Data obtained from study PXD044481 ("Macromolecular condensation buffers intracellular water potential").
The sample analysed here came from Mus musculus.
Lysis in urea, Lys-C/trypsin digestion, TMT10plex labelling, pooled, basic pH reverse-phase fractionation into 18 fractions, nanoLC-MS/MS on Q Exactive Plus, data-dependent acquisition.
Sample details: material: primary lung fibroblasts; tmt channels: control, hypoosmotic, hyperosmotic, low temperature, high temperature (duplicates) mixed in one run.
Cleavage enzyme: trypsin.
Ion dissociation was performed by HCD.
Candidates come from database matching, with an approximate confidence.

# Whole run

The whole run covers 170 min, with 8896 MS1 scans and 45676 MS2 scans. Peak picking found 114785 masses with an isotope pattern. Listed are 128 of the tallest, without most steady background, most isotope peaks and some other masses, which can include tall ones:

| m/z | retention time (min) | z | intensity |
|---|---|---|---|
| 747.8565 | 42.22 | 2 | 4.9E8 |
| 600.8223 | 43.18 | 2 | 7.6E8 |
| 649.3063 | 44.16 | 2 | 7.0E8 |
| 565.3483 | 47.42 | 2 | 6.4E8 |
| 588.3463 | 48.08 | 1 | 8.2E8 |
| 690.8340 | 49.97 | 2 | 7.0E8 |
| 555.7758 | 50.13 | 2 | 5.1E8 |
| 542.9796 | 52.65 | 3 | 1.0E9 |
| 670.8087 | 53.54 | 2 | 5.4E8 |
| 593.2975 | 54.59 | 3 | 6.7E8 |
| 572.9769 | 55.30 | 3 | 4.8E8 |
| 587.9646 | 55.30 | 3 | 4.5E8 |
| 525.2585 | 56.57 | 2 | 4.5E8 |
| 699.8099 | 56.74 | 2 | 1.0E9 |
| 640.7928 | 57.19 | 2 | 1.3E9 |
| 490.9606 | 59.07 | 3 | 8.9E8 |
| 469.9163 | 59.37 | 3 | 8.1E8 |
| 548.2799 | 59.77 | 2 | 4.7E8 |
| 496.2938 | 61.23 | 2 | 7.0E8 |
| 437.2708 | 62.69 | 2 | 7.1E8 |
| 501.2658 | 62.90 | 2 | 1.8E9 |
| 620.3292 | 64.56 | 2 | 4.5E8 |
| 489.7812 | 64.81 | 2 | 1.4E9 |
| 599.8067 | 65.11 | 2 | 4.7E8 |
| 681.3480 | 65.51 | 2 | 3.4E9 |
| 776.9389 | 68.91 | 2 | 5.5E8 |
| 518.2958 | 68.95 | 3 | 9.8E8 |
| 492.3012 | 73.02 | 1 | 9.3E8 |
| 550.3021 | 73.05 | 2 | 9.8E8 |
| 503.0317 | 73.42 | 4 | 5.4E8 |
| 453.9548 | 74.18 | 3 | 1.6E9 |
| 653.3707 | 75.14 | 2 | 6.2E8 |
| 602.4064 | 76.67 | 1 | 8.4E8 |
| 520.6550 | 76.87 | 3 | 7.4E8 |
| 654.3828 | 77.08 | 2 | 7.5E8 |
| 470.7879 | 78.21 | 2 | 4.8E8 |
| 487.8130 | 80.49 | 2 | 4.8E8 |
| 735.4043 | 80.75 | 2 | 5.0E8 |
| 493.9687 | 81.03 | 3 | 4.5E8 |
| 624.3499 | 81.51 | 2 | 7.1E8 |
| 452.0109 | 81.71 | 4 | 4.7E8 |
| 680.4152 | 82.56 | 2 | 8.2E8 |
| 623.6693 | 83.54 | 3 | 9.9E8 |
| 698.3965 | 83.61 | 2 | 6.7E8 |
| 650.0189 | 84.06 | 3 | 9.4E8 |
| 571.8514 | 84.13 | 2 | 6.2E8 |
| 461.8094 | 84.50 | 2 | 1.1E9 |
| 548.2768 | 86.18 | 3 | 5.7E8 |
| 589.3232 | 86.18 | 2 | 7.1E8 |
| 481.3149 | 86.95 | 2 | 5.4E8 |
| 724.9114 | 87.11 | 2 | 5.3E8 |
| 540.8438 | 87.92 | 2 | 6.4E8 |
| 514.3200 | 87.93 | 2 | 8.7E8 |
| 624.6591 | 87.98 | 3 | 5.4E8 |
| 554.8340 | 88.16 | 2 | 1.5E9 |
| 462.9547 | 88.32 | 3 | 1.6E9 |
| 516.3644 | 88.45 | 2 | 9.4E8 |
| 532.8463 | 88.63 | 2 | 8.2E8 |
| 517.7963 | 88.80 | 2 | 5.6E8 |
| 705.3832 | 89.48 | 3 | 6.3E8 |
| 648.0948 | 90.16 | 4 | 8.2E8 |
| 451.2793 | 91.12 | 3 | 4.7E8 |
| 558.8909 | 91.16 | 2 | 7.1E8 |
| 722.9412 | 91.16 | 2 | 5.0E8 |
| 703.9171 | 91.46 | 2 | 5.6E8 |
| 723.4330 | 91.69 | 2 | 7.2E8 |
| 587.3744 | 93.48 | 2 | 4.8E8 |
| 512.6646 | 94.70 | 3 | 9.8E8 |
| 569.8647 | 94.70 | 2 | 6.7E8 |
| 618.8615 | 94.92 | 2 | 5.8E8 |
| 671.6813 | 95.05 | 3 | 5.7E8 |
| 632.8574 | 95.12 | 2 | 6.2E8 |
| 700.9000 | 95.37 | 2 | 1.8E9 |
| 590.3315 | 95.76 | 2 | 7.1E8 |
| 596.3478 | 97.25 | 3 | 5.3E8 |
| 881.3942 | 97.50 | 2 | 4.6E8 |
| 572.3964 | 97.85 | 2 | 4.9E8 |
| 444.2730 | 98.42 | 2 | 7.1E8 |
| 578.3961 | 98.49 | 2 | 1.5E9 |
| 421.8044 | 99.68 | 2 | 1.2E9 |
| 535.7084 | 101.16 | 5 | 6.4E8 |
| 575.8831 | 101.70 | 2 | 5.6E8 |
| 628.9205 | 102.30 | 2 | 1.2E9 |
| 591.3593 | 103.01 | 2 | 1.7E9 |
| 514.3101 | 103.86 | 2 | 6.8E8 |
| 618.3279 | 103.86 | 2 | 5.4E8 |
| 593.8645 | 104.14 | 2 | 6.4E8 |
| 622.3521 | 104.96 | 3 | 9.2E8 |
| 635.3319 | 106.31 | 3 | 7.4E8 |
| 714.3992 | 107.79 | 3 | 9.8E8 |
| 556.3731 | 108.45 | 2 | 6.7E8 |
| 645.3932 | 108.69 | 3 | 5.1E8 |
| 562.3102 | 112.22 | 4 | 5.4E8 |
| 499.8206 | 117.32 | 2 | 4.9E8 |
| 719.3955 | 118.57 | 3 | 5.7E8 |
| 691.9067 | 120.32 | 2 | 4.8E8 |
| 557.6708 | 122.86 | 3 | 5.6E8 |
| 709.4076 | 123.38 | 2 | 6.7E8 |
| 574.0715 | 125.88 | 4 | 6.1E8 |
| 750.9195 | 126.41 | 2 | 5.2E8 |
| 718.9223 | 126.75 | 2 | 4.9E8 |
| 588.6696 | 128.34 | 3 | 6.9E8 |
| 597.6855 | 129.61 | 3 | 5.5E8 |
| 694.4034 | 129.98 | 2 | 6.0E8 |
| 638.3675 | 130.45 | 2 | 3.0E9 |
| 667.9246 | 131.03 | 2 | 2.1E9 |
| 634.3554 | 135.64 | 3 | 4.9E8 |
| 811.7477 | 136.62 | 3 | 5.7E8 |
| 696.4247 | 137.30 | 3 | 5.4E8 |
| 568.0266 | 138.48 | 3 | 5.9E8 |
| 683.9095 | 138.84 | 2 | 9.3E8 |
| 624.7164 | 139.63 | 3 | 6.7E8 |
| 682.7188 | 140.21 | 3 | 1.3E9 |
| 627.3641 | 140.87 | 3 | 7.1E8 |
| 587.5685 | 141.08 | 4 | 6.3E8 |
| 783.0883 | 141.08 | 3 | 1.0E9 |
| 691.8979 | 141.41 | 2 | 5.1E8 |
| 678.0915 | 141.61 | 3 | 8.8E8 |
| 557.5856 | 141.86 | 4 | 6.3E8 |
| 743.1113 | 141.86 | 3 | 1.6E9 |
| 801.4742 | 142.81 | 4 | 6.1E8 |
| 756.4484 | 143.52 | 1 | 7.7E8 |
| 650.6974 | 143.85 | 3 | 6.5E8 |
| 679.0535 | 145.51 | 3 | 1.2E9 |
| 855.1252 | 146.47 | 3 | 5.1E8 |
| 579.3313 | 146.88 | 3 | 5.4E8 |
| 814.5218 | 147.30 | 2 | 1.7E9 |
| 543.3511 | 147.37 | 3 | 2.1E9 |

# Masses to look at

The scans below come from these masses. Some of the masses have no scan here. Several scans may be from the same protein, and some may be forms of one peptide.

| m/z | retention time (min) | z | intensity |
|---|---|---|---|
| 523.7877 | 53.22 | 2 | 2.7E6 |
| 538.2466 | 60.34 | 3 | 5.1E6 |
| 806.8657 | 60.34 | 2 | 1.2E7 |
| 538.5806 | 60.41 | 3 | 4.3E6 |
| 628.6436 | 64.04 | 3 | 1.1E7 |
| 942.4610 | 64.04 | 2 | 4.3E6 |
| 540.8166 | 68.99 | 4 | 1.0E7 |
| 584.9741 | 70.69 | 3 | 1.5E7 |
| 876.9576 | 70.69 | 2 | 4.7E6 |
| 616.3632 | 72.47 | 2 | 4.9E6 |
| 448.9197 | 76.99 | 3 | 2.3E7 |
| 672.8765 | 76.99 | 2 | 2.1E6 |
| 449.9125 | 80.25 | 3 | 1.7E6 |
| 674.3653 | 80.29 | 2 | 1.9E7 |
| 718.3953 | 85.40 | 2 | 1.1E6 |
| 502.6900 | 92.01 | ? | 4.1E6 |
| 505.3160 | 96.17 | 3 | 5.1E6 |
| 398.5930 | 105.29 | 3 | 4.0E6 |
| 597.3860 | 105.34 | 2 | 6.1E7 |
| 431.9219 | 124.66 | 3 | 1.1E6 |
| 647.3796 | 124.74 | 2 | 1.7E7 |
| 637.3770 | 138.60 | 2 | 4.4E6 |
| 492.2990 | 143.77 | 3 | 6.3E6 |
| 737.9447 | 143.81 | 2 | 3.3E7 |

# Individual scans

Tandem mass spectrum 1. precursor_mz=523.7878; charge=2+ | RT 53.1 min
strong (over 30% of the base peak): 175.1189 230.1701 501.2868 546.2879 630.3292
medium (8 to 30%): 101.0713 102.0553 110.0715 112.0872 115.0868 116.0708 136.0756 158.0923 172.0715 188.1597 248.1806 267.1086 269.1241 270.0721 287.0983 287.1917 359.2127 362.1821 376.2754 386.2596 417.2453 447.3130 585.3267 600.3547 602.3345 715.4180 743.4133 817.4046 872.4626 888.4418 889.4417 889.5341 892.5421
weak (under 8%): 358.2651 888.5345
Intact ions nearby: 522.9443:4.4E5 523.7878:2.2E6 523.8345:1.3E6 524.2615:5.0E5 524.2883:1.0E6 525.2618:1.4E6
Fragment ions: {"175.1189": "y1+", "417.2453": "y3+", "546.2879": "y4+", "287.1917": "b1+", "386.2596": "b2+", "501.2868": "b3+", "630.3292": "b4+", "743.4133": "b5+", "872.4626": "b6+", "158.0923": "y1-NH3+", "358.2651": "a2+", "602.3345": "a4+", "715.4180": "a5+", "102.0553": "immonium E", "112.0872": "immonium R-NH3", "230.1701": "whole tag"}
Top candidate: [TMT6plex]-GVDELER
Est. probability: 0.99
Close rivals: none

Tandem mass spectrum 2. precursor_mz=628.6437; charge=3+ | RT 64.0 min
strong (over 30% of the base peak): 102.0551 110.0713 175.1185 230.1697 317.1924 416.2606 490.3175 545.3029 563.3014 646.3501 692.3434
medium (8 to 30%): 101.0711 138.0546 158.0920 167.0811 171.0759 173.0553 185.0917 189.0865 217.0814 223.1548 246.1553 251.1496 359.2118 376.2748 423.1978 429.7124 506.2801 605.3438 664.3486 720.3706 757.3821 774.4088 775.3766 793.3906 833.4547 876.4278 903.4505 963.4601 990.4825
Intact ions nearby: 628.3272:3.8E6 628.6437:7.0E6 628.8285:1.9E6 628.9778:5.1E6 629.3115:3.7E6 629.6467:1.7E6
Fragment ions: {"175.1185": "y1+", "246.1553": "y2+", "317.1924": "y3+", "416.2606": "y4+", "545.3029": "y5+", "646.3501": "y6+", "774.4088": "y7+", "903.4505": "y8+", "990.4825": "y9+", "359.2118": "b1+", "506.2801": "b2+", "563.3014": "b3+", "692.3434": "b4+", "793.3906": "b5+", "158.0920": "y1-NH3+", "757.3821": "y7-NH3+", "775.3766": "b5-H2O+", "876.4278": "b6-H2O+", "963.4601": "b7-H2O+", "664.3486": "a4+", "171.0759": "int TS-H2O", "189.0865": "int TS", "217.0814": "int SE", "101.0711": "immonium Q", "102.0551": "immonium E", "230.1697": "whole tag"}
Top candidate: [TMT6plex]-EFGETTSEQTEVAAR
Est. probability: 0.99
Close rivals: none

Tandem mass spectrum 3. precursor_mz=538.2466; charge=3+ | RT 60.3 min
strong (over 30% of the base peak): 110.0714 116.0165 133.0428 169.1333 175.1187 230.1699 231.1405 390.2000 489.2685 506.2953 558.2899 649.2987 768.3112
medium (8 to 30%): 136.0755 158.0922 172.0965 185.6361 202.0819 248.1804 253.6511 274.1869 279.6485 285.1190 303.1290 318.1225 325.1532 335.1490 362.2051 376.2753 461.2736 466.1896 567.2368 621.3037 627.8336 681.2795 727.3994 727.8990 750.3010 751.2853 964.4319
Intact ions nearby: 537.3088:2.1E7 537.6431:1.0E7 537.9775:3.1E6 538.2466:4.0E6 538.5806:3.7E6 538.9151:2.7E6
Fragment ions: {"175.1187": "y1+", "335.1490": "y2+", "466.1896": "y3+", "567.2368": "y4+", "681.2795": "y5+", "768.3112": "y6+", "964.4319": "y8+", "390.2000": "b1+", "489.2685": "b2+", "649.2987": "b3+", "158.0922": "y1-NH3+", "318.1225": "y2-NH3+", "750.3010": "y6-H2O+", "751.2853": "y6-NH3+", "362.2051": "a1+", "461.2736": "a2+", "621.3037": "a3+", "202.0819": "int SN", "285.1190": "int SNT-H2O", "303.1290": "int SNT", "133.0428": "immonium C(cam)", "230.1699": "whole tag"}
Top candidate: [TMT6plex]-C[Carbamidomethyl]VC[Carbamidomethyl]PVSNTMC[Carbamidomethyl]R
Est. probability: 0.99
Close rivals: none

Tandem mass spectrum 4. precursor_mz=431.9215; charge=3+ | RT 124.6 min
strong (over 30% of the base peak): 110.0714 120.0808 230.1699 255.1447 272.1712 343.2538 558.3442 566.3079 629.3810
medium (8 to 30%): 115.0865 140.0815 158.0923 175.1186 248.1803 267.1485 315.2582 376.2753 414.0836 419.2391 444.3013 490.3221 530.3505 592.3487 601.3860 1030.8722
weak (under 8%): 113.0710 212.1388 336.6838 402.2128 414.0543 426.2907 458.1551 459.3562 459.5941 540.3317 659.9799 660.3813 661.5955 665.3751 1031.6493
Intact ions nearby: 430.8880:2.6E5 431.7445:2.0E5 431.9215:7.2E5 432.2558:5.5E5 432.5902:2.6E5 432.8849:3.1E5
Fragment ions: {"175.1186": "y1+", "272.1712": "y2+", "419.2391": "y3+", "566.3079": "y4+", "665.3751": "y5+", "343.2538": "b1+", "444.3013": "b2+", "558.3442": "b3+", "629.3810": "b4+", "158.0923": "y1-NH3+", "255.1447": "y2-NH3+", "402.2128": "y3-NH3+", "426.2907": "b2-H2O+", "540.3317": "b3-H2O+", "315.2582": "a1+", "530.3505": "a3+", "601.3860": "a4+", "120.0808": "immonium F", "230.1699": "whole tag"}
Top candidate: [TMT6plex]-LTNAVFFPR
Est. probability: 0.99
Close rivals: none

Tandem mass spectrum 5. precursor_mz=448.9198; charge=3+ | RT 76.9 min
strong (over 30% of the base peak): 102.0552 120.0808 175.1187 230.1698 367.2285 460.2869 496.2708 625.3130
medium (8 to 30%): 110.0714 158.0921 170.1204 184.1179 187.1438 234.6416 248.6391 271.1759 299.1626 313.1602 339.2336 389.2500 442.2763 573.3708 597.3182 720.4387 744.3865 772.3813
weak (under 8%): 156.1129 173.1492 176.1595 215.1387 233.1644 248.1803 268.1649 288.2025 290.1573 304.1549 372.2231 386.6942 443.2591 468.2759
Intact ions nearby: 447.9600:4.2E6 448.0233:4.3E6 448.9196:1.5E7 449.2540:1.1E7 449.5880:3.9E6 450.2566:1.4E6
Fragment ions: {"175.1187": "y1+", "288.2025": "y2+", "389.2500": "y3+", "460.2869": "y4+", "573.3708": "y5+", "720.4387": "y6+", "367.2285": "b1+", "184.1179": "b1++", "496.2708": "b2+", "248.6391": "b2++", "625.3130": "b3+", "313.1602": "b3++", "772.3813": "b4+", "386.6942": "b4++", "158.0921": "y1-NH3+", "271.1759": "y2-NH3+", "372.2231": "y3-NH3+", "442.2763": "y4-H2O+", "443.2591": "y4-NH3+", "304.1549": "b3-H2O++", "339.2336": "a1+", "468.2759": "a2+", "597.3182": "a3+", "744.3865": "a4+", "187.1438": "int TI-CO", "215.1387": "int TI", "102.0552": "immonium E", "110.0714": "immonium H", "120.0808": "immonium F", "230.1698": "whole tag"}
Top candidate: [TMT6plex]-HEEFIATIR
Est. probability: 0.99
Close rivals: none

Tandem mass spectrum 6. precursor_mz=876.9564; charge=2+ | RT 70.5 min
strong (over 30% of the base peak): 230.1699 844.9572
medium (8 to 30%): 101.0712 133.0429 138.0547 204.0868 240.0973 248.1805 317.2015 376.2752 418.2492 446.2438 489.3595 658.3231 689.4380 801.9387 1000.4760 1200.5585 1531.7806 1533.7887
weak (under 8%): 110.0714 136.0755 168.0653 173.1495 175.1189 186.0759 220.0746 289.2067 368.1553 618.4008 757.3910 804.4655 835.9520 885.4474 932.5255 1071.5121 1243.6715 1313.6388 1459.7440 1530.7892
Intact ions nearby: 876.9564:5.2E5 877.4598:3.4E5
Fragment ions: {"376.2752": "y1+", "489.3595": "y2+", "618.4008": "y3+", "689.4380": "y4+", "804.4655": "y5+", "932.5255": "y6+", "317.2015": "b1+", "446.2438": "b2+", "1243.6715": "y9-CH4SO+", "658.3231": "b4-CH4SO+", "757.3910": "b5-CH4SO+", "885.4474": "b6-CH4SO+", "1000.4760": "b7-CH4SO+", "1071.5121": "b8-CH4SO+", "1200.5585": "b9-CH4SO+", "1313.6388": "b10-CH4SO+", "289.2067": "a1+", "418.2492": "a2+", "844.9572": "precursor-CH4SO++", "101.0712": "immonium Q", "230.1699": "whole tag"}
Top candidate: [TMT6plex]-SEM[Oxidation]EVQDAELK[TMT6plex]
Est. probability: 0.99
Close rivals: none

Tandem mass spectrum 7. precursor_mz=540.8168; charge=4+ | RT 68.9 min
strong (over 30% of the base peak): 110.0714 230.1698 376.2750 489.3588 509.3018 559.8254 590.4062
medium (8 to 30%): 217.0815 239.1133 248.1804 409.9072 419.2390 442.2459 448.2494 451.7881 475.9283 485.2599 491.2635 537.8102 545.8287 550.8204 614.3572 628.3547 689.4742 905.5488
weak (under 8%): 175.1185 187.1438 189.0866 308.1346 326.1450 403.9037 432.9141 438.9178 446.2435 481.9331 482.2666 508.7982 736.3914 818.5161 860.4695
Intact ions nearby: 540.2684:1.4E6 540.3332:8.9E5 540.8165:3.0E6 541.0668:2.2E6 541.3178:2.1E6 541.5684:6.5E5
Fragment ions: {"376.2750": "y1+", "489.3588": "y2+", "590.4062": "y3+", "689.4742": "y4+", "818.5161": "y5+", "905.5488": "y6+", "446.2435": "b2+", "451.7881": "b4++", "509.3018": "b5++", "559.8254": "b6++", "628.3547": "b7++", "419.2390": "b7+++", "448.2494": "b8+++", "736.3914": "b9++", "491.2635": "b9+++", "550.8204": "b6-H2O++", "189.0866": "int DT-CO", "217.0815": "int DT", "239.1133": "int TH", "308.1346": "int THS-H2O", "326.1450": "int THS", "110.0714": "immonium H", "230.1698": "whole tag"}
Top candidate: [TMT6plex]-SEVK[TMT6plex]DTHSEVTLK[TMT6plex]
Est. probability: 0.99
Close rivals: none

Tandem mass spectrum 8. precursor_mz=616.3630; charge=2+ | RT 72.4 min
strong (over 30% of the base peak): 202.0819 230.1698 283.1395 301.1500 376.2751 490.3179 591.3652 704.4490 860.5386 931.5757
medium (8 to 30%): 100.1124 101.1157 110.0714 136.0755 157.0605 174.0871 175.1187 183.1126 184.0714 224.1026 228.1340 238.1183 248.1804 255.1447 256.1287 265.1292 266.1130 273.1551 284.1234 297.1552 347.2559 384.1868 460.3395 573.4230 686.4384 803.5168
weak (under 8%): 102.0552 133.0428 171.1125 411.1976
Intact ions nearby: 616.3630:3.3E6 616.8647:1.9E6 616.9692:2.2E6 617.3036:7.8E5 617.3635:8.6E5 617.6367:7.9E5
Fragment ions: {"376.2751": "y1+", "490.3179": "y2+", "591.3652": "y3+", "704.4490": "y4+", "803.5168": "y5+", "860.5386": "y6+", "931.5757": "y7+", "202.0819": "b2+", "301.1500": "b3+", "686.4384": "y4-H2O+", "184.0714": "b2-H2O+", "283.1395": "b3-H2O+", "284.1234": "b3-NH3+", "411.1976": "b5-H2O+", "174.0871": "a2+", "273.1551": "a3+", "171.1125": "int VA", "228.1340": "int VAG", "230.1698": "whole tag"}
Top candidate: NSVAGVLTNK[TMT6plex]
Est. probability: 0.99
Close rivals: none

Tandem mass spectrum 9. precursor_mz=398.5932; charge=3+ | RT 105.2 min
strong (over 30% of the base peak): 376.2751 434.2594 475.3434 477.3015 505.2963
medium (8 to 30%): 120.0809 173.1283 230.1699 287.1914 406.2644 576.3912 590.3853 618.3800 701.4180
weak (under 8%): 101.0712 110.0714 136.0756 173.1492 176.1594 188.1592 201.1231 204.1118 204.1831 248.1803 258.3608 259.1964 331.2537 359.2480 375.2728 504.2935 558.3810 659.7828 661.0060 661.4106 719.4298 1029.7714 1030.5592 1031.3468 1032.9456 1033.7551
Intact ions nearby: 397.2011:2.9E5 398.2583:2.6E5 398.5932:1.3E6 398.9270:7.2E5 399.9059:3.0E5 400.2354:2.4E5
Fragment ions: {"376.2751": "y1+", "475.3434": "y2+", "576.3912": "y3+", "287.1914": "b1+", "434.2594": "b2+", "505.2963": "b3+", "618.3800": "b4+", "719.4298": "b5+", "359.2480": "y1-NH3+", "558.3810": "y3-H2O+", "701.4180": "b5-H2O+", "259.1964": "a1+", "406.2644": "a2+", "477.3015": "a3+", "590.3853": "a4+", "173.1283": "int TV-CO", "201.1231": "int TV", "120.0809": "immonium F", "230.1699": "whole tag"}
Top candidate: [TMT6plex]-GFAITVK[TMT6plex]
Est. probability: 0.99
Close rivals: none

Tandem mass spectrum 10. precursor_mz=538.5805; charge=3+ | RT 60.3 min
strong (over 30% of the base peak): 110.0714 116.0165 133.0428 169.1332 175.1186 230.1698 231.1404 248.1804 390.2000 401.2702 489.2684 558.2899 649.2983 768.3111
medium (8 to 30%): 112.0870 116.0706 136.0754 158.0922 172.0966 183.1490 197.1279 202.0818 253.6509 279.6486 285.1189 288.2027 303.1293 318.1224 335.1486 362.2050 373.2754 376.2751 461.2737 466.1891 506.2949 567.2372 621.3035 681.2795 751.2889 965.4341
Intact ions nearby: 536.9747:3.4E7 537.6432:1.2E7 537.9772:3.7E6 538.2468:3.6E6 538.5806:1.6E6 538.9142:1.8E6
Fragment ions: {"175.1186": "y1+", "335.1486": "y2+", "466.1891": "y3+", "567.2372": "y4+", "681.2795": "y5+", "768.3111": "y6+", "390.2000": "b1+", "489.2684": "b2+", "649.2983": "b3+", "158.0922": "y1-NH3+", "318.1224": "y2-NH3+", "751.2889": "y6-NH3+", "362.2050": "a1+", "461.2737": "a2+", "621.3035": "a3+", "169.1332": "int PV-CO", "197.1279": "int PV", "202.0818": "int SN", "285.1189": "int SNT-H2O", "303.1293": "int SNT", "112.0870": "immonium R-NH3", "133.0428": "immonium C(cam)", "230.1698": "whole tag"}
Top candidate: [TMT6plex]-C[Carbamidomethyl]VC[Carbamidomethyl]PVSNTMC[Carbamidomethyl]R at M+1
Est. probability: 0.99
Close rivals: none

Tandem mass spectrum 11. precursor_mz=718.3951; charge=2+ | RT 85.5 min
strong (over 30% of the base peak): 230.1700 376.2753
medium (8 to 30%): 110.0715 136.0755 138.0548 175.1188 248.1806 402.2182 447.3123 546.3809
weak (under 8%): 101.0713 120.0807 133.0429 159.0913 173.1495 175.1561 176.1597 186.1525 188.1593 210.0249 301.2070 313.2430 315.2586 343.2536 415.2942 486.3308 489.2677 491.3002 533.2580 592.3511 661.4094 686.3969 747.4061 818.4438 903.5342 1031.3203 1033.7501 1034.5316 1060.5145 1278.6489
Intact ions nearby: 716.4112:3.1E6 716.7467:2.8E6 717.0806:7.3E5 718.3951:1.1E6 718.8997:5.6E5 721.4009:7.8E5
Fragment ions: {"376.2753": "y1+", "491.3002": "y2+", "592.3511": "y3+", "903.5342": "y6+", "402.2182": "b2+", "533.2580": "b3+", "1060.5145": "b8+", "230.1700": "whole tag"}
Top candidate: [TMT6plex]-GDMPTLTDK[TMT6plex]
Est. probability: 0.99
Close rivals: none

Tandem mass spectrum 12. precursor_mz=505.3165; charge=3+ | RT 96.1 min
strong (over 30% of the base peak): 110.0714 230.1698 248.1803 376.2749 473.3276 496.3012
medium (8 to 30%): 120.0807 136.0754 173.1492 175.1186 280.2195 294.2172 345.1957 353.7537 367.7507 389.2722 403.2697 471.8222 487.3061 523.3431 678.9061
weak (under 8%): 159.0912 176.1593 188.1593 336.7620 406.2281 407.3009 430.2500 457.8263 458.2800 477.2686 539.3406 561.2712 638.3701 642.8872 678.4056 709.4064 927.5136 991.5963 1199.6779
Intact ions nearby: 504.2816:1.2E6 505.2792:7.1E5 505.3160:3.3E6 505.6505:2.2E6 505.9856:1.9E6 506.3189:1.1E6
Fragment ions: {"376.2749": "y1+", "523.3431": "y2+", "638.3701": "y3+", "709.4064": "y4+", "927.5136": "y6+", "294.2172": "b1++", "367.7507": "b2++", "403.2697": "b3++", "991.5963": "b5+", "496.3012": "b5++", "120.0807": "immonium F", "230.1698": "whole tag"}
Top candidate: [TMT6plex]-K[TMT6plex]FAADFK[TMT6plex]
Est. probability: 0.99
Close rivals: none

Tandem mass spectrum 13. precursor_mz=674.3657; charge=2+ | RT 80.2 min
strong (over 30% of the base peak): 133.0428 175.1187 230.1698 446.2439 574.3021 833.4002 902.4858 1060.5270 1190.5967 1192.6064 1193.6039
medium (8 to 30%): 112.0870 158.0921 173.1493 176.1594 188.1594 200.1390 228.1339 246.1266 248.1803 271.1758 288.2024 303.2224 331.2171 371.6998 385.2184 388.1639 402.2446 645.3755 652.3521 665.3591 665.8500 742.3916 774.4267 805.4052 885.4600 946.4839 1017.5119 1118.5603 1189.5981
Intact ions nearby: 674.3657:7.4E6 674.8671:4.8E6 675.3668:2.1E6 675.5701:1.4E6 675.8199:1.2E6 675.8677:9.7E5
Fragment ions: {"175.1187": "y1+", "288.2024": "y2+", "402.2446": "y3+", "774.4267": "y6+", "902.4858": "y7+", "1017.5119": "y8+", "331.2171": "b1+", "446.2439": "b2+", "574.3021": "b3+", "833.4002": "b5+", "946.4839": "b6+", "1060.5270": "b7+", "158.0921": "y1-NH3+", "271.1758": "y2-NH3+", "385.2184": "y3-NH3+", "885.4600": "y7-NH3+", "303.2224": "a1+", "805.4052": "a5+", "665.3591": "precursor-H2O++", "665.8500": "precursor-NH3++", "200.1390": "int QV-CO", "228.1339": "int QV", "388.1639": "int QVC[Carbamidomethyl]", "112.0870": "immonium R-NH3", "133.0428": "immonium C(cam)", "230.1698": "whole tag"}
Top candidate: [TMT6plex]-TDQVC[Carbamidomethyl]INLR
Est. probability: 0.99
Close rivals: none

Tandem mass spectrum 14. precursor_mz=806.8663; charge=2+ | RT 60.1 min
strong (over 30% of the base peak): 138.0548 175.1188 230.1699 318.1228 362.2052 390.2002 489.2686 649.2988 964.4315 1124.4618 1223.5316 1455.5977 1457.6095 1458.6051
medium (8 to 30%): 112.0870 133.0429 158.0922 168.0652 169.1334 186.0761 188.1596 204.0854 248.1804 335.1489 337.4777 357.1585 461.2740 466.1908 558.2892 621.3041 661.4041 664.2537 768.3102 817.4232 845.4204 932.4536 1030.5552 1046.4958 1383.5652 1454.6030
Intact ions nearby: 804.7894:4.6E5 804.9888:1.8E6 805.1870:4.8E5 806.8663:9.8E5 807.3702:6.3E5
Same neutral mass as scan 3, in a different charge state and at about the same time. The peaks in common include that scan's b1+, b2+, b3+, y1+, y2+, y3+, y6+ and y8+.
Fragment ions: {"175.1188": "y1+", "335.1489": "y2+", "466.1908": "y3+", "768.3102": "y6+", "964.4315": "y8+", "1124.4618": "y9+", "1223.5316": "y10+", "390.2002": "b1+", "489.2686": "b2+", "649.2988": "b3+", "845.4204": "b5+", "932.4536": "b6+", "1046.4958": "b7+", "158.0922": "y1-NH3+", "318.1228": "y2-NH3+", "664.2537": "y5-NH3+", "362.2052": "a1+", "461.2740": "a2+", "621.3041": "a3+", "817.4232": "a5+", "357.1585": "int VC[Carbamidomethyl]P", "112.0870": "immonium R-NH3", "133.0429": "immonium C(cam)", "230.1699": "whole tag"}
Top candidate: [TMT6plex]-C[Carbamidomethyl]VC[Carbamidomethyl]PVSNTMC[Carbamidomethyl]R
Est. probability: 0.99
Close rivals: none

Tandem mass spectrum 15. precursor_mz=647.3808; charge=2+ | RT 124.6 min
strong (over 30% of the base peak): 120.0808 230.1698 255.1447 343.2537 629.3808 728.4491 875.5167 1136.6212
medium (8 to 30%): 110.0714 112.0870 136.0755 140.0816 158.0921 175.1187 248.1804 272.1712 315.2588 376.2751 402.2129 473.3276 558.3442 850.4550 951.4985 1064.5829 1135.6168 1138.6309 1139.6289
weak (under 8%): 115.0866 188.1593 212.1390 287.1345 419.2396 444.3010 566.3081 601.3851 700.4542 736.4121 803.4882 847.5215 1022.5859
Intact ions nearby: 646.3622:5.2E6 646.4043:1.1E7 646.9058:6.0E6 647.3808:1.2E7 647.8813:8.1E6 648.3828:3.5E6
The same neutral mass as scan 4, at another charge and at about the same time. Recurring here: scan 4's b1+, b2+, b3+, b4+, y1+, y2+, y3+ and y4+.
Fragment ions: {"175.1187": "y1+", "272.1712": "y2+", "419.2396": "y3+", "566.3081": "y4+", "736.4121": "y6+", "850.4550": "y7+", "951.4985": "y8+", "343.2537": "b1+", "444.3010": "b2+", "558.3442": "b3+", "629.3808": "b4+", "728.4491": "b5+", "875.5167": "b6+", "1022.5859": "b7+", "158.0921": "y1-NH3+", "255.1447": "y2-NH3+", "402.2129": "y3-NH3+", "315.2588": "a1+", "601.3851": "a4+", "700.4542": "a5+", "847.5215": "a6+", "287.1345": "int TNA", "112.0870": "immonium R-NH3", "120.0808": "immonium F", "230.1698": "whole tag"}
Top candidate: [TMT6plex]-LTNAVFFPR
Est. probability: 0.99
Close rivals: none

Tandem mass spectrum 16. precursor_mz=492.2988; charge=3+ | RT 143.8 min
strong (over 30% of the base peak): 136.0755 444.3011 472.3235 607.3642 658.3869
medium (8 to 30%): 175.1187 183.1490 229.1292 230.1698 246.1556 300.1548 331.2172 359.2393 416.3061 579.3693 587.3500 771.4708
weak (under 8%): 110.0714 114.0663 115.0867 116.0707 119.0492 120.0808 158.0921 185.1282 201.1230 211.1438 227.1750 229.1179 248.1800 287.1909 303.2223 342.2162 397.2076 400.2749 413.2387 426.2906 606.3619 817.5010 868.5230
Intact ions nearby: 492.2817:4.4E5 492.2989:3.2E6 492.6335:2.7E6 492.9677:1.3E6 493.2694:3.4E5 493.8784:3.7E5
Fragment ions: {"175.1187": "y1+", "246.1556": "y2+", "359.2393": "y3+", "472.3235": "y4+", "587.3500": "y5+", "658.3869": "y6+", "771.4708": "y7+", "868.5230": "y8+", "331.2172": "b1+", "444.3011": "b2+", "607.3642": "b3+", "817.5010": "b5+", "158.0921": "y1-NH3+", "229.1292": "y2-NH3+", "342.2162": "y3-NH3+", "426.2906": "b2-H2O+", "303.2223": "a1+", "416.3061": "a2+", "579.3693": "a3+", "183.1490": "int PL-CO", "185.1282": "int LA", "201.1230": "int DL-CO", "211.1438": "int PL", "227.1750": "int LL", "229.1179": "int DL", "300.1548": "int LAD", "397.2076": "int PLAD", "413.2387": "int LADL", "136.0755": "immonium Y", "230.1698": "whole tag"}
Top candidate: [TMT6plex]-TIYPLADLLAR
Est. probability: 0.99
Close rivals: none

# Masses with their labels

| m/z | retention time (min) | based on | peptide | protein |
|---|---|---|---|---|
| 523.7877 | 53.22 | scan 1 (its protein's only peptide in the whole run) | [TMT6plex]-GVDELER | Tceal8 (rests on one peptide) |
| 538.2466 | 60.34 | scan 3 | [TMT6plex]-C[Carbamidomethyl]VC[Carbamidomethyl]PVSNTMC[Carbamidomethyl]R | Efemp1 |
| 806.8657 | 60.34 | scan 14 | [TMT6plex]-C[Carbamidomethyl]VC[Carbamidomethyl]PVSNTMC[Carbamidomethyl]R | Efemp1 |
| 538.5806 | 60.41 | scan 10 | [TMT6plex]-C[Carbamidomethyl]VC[Carbamidomethyl]PVSNTMC[Carbamidomethyl]R at M+1 | Efemp1 |
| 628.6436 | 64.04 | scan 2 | [TMT6plex]-EFGETTSEQTEVAAR | Svil |
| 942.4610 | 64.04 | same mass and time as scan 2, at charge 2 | [TMT6plex]-EFGETTSEQTEVAAR | Svil |
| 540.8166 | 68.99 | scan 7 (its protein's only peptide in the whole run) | [TMT6plex]-SEVK[TMT6plex]DTHSEVTLK[TMT6plex] | Ikbip (rests on one peptide) |
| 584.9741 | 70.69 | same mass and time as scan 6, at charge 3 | [TMT6plex]-SEM[Oxidation]EVQDAELK[TMT6plex] | Pa2g4 |
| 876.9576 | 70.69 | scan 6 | [TMT6plex]-SEM[Oxidation]EVQDAELK[TMT6plex] | Pa2g4 |
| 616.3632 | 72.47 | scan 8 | NSVAGVLTNK[TMT6plex] | Zc2hc1a |
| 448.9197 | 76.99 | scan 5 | [TMT6plex]-HEEFIATIR | Zc2hc1a |
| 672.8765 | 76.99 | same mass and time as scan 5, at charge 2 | [TMT6plex]-HEEFIATIR | Zc2hc1a |
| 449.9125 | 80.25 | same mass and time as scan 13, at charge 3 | [TMT6plex]-TDQVC[Carbamidomethyl]INLR | Efemp1 |
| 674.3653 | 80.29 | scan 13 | [TMT6plex]-TDQVC[Carbamidomethyl]INLR | Efemp1 |
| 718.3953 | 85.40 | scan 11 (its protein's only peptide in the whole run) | [TMT6plex]-GDMPTLTDK[TMT6plex] | Ndst1 (rests on one peptide) |
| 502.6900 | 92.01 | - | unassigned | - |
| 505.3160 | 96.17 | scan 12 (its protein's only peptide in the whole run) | [TMT6plex]-K[TMT6plex]FAADFK[TMT6plex] | Inpp1 (rests on one peptide) |
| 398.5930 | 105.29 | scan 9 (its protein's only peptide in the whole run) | [TMT6plex]-GFAITVK[TMT6plex] | Agpat4 (rests on one peptide) |
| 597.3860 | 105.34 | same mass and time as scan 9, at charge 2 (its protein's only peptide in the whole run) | [TMT6plex]-GFAITVK[TMT6plex] | Agpat4 (rests on one peptide) |
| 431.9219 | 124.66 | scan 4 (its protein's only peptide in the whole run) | [TMT6plex]-LTNAVFFPR | Pdgfd (rests on one peptide) |
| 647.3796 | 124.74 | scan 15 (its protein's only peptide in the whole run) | [TMT6plex]-LTNAVFFPR | Pdgfd (rests on one peptide) |
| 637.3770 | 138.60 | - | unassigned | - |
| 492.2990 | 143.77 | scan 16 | [TMT6plex]-TIYPLADLLAR | Svil |
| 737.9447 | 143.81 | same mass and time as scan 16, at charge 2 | [TMT6plex]-TIYPLADLLAR | Svil |

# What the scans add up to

- Scans 2 and 16: 2 peptides of Supervillin (Svil, Q8K4L3). These scans cover residues 1014-1028 and 2111-2121 of its 2170 residues.
- Scans 3, 10, 13 and 14: 2 peptides of EGF-containing fibulin-like extracellular matrix protein 1 (Efemp1, Q8BPB5). These scans cover residues 186-194 and 377-387 of its 493 residues.
- Scans 5 and 8: 2 peptides of Zinc finger C2HC domain-containing protein 1A (Zc2hc1a, Q8BJH1). These scans cover residues 84-92 and 250-259 of its 324 residues.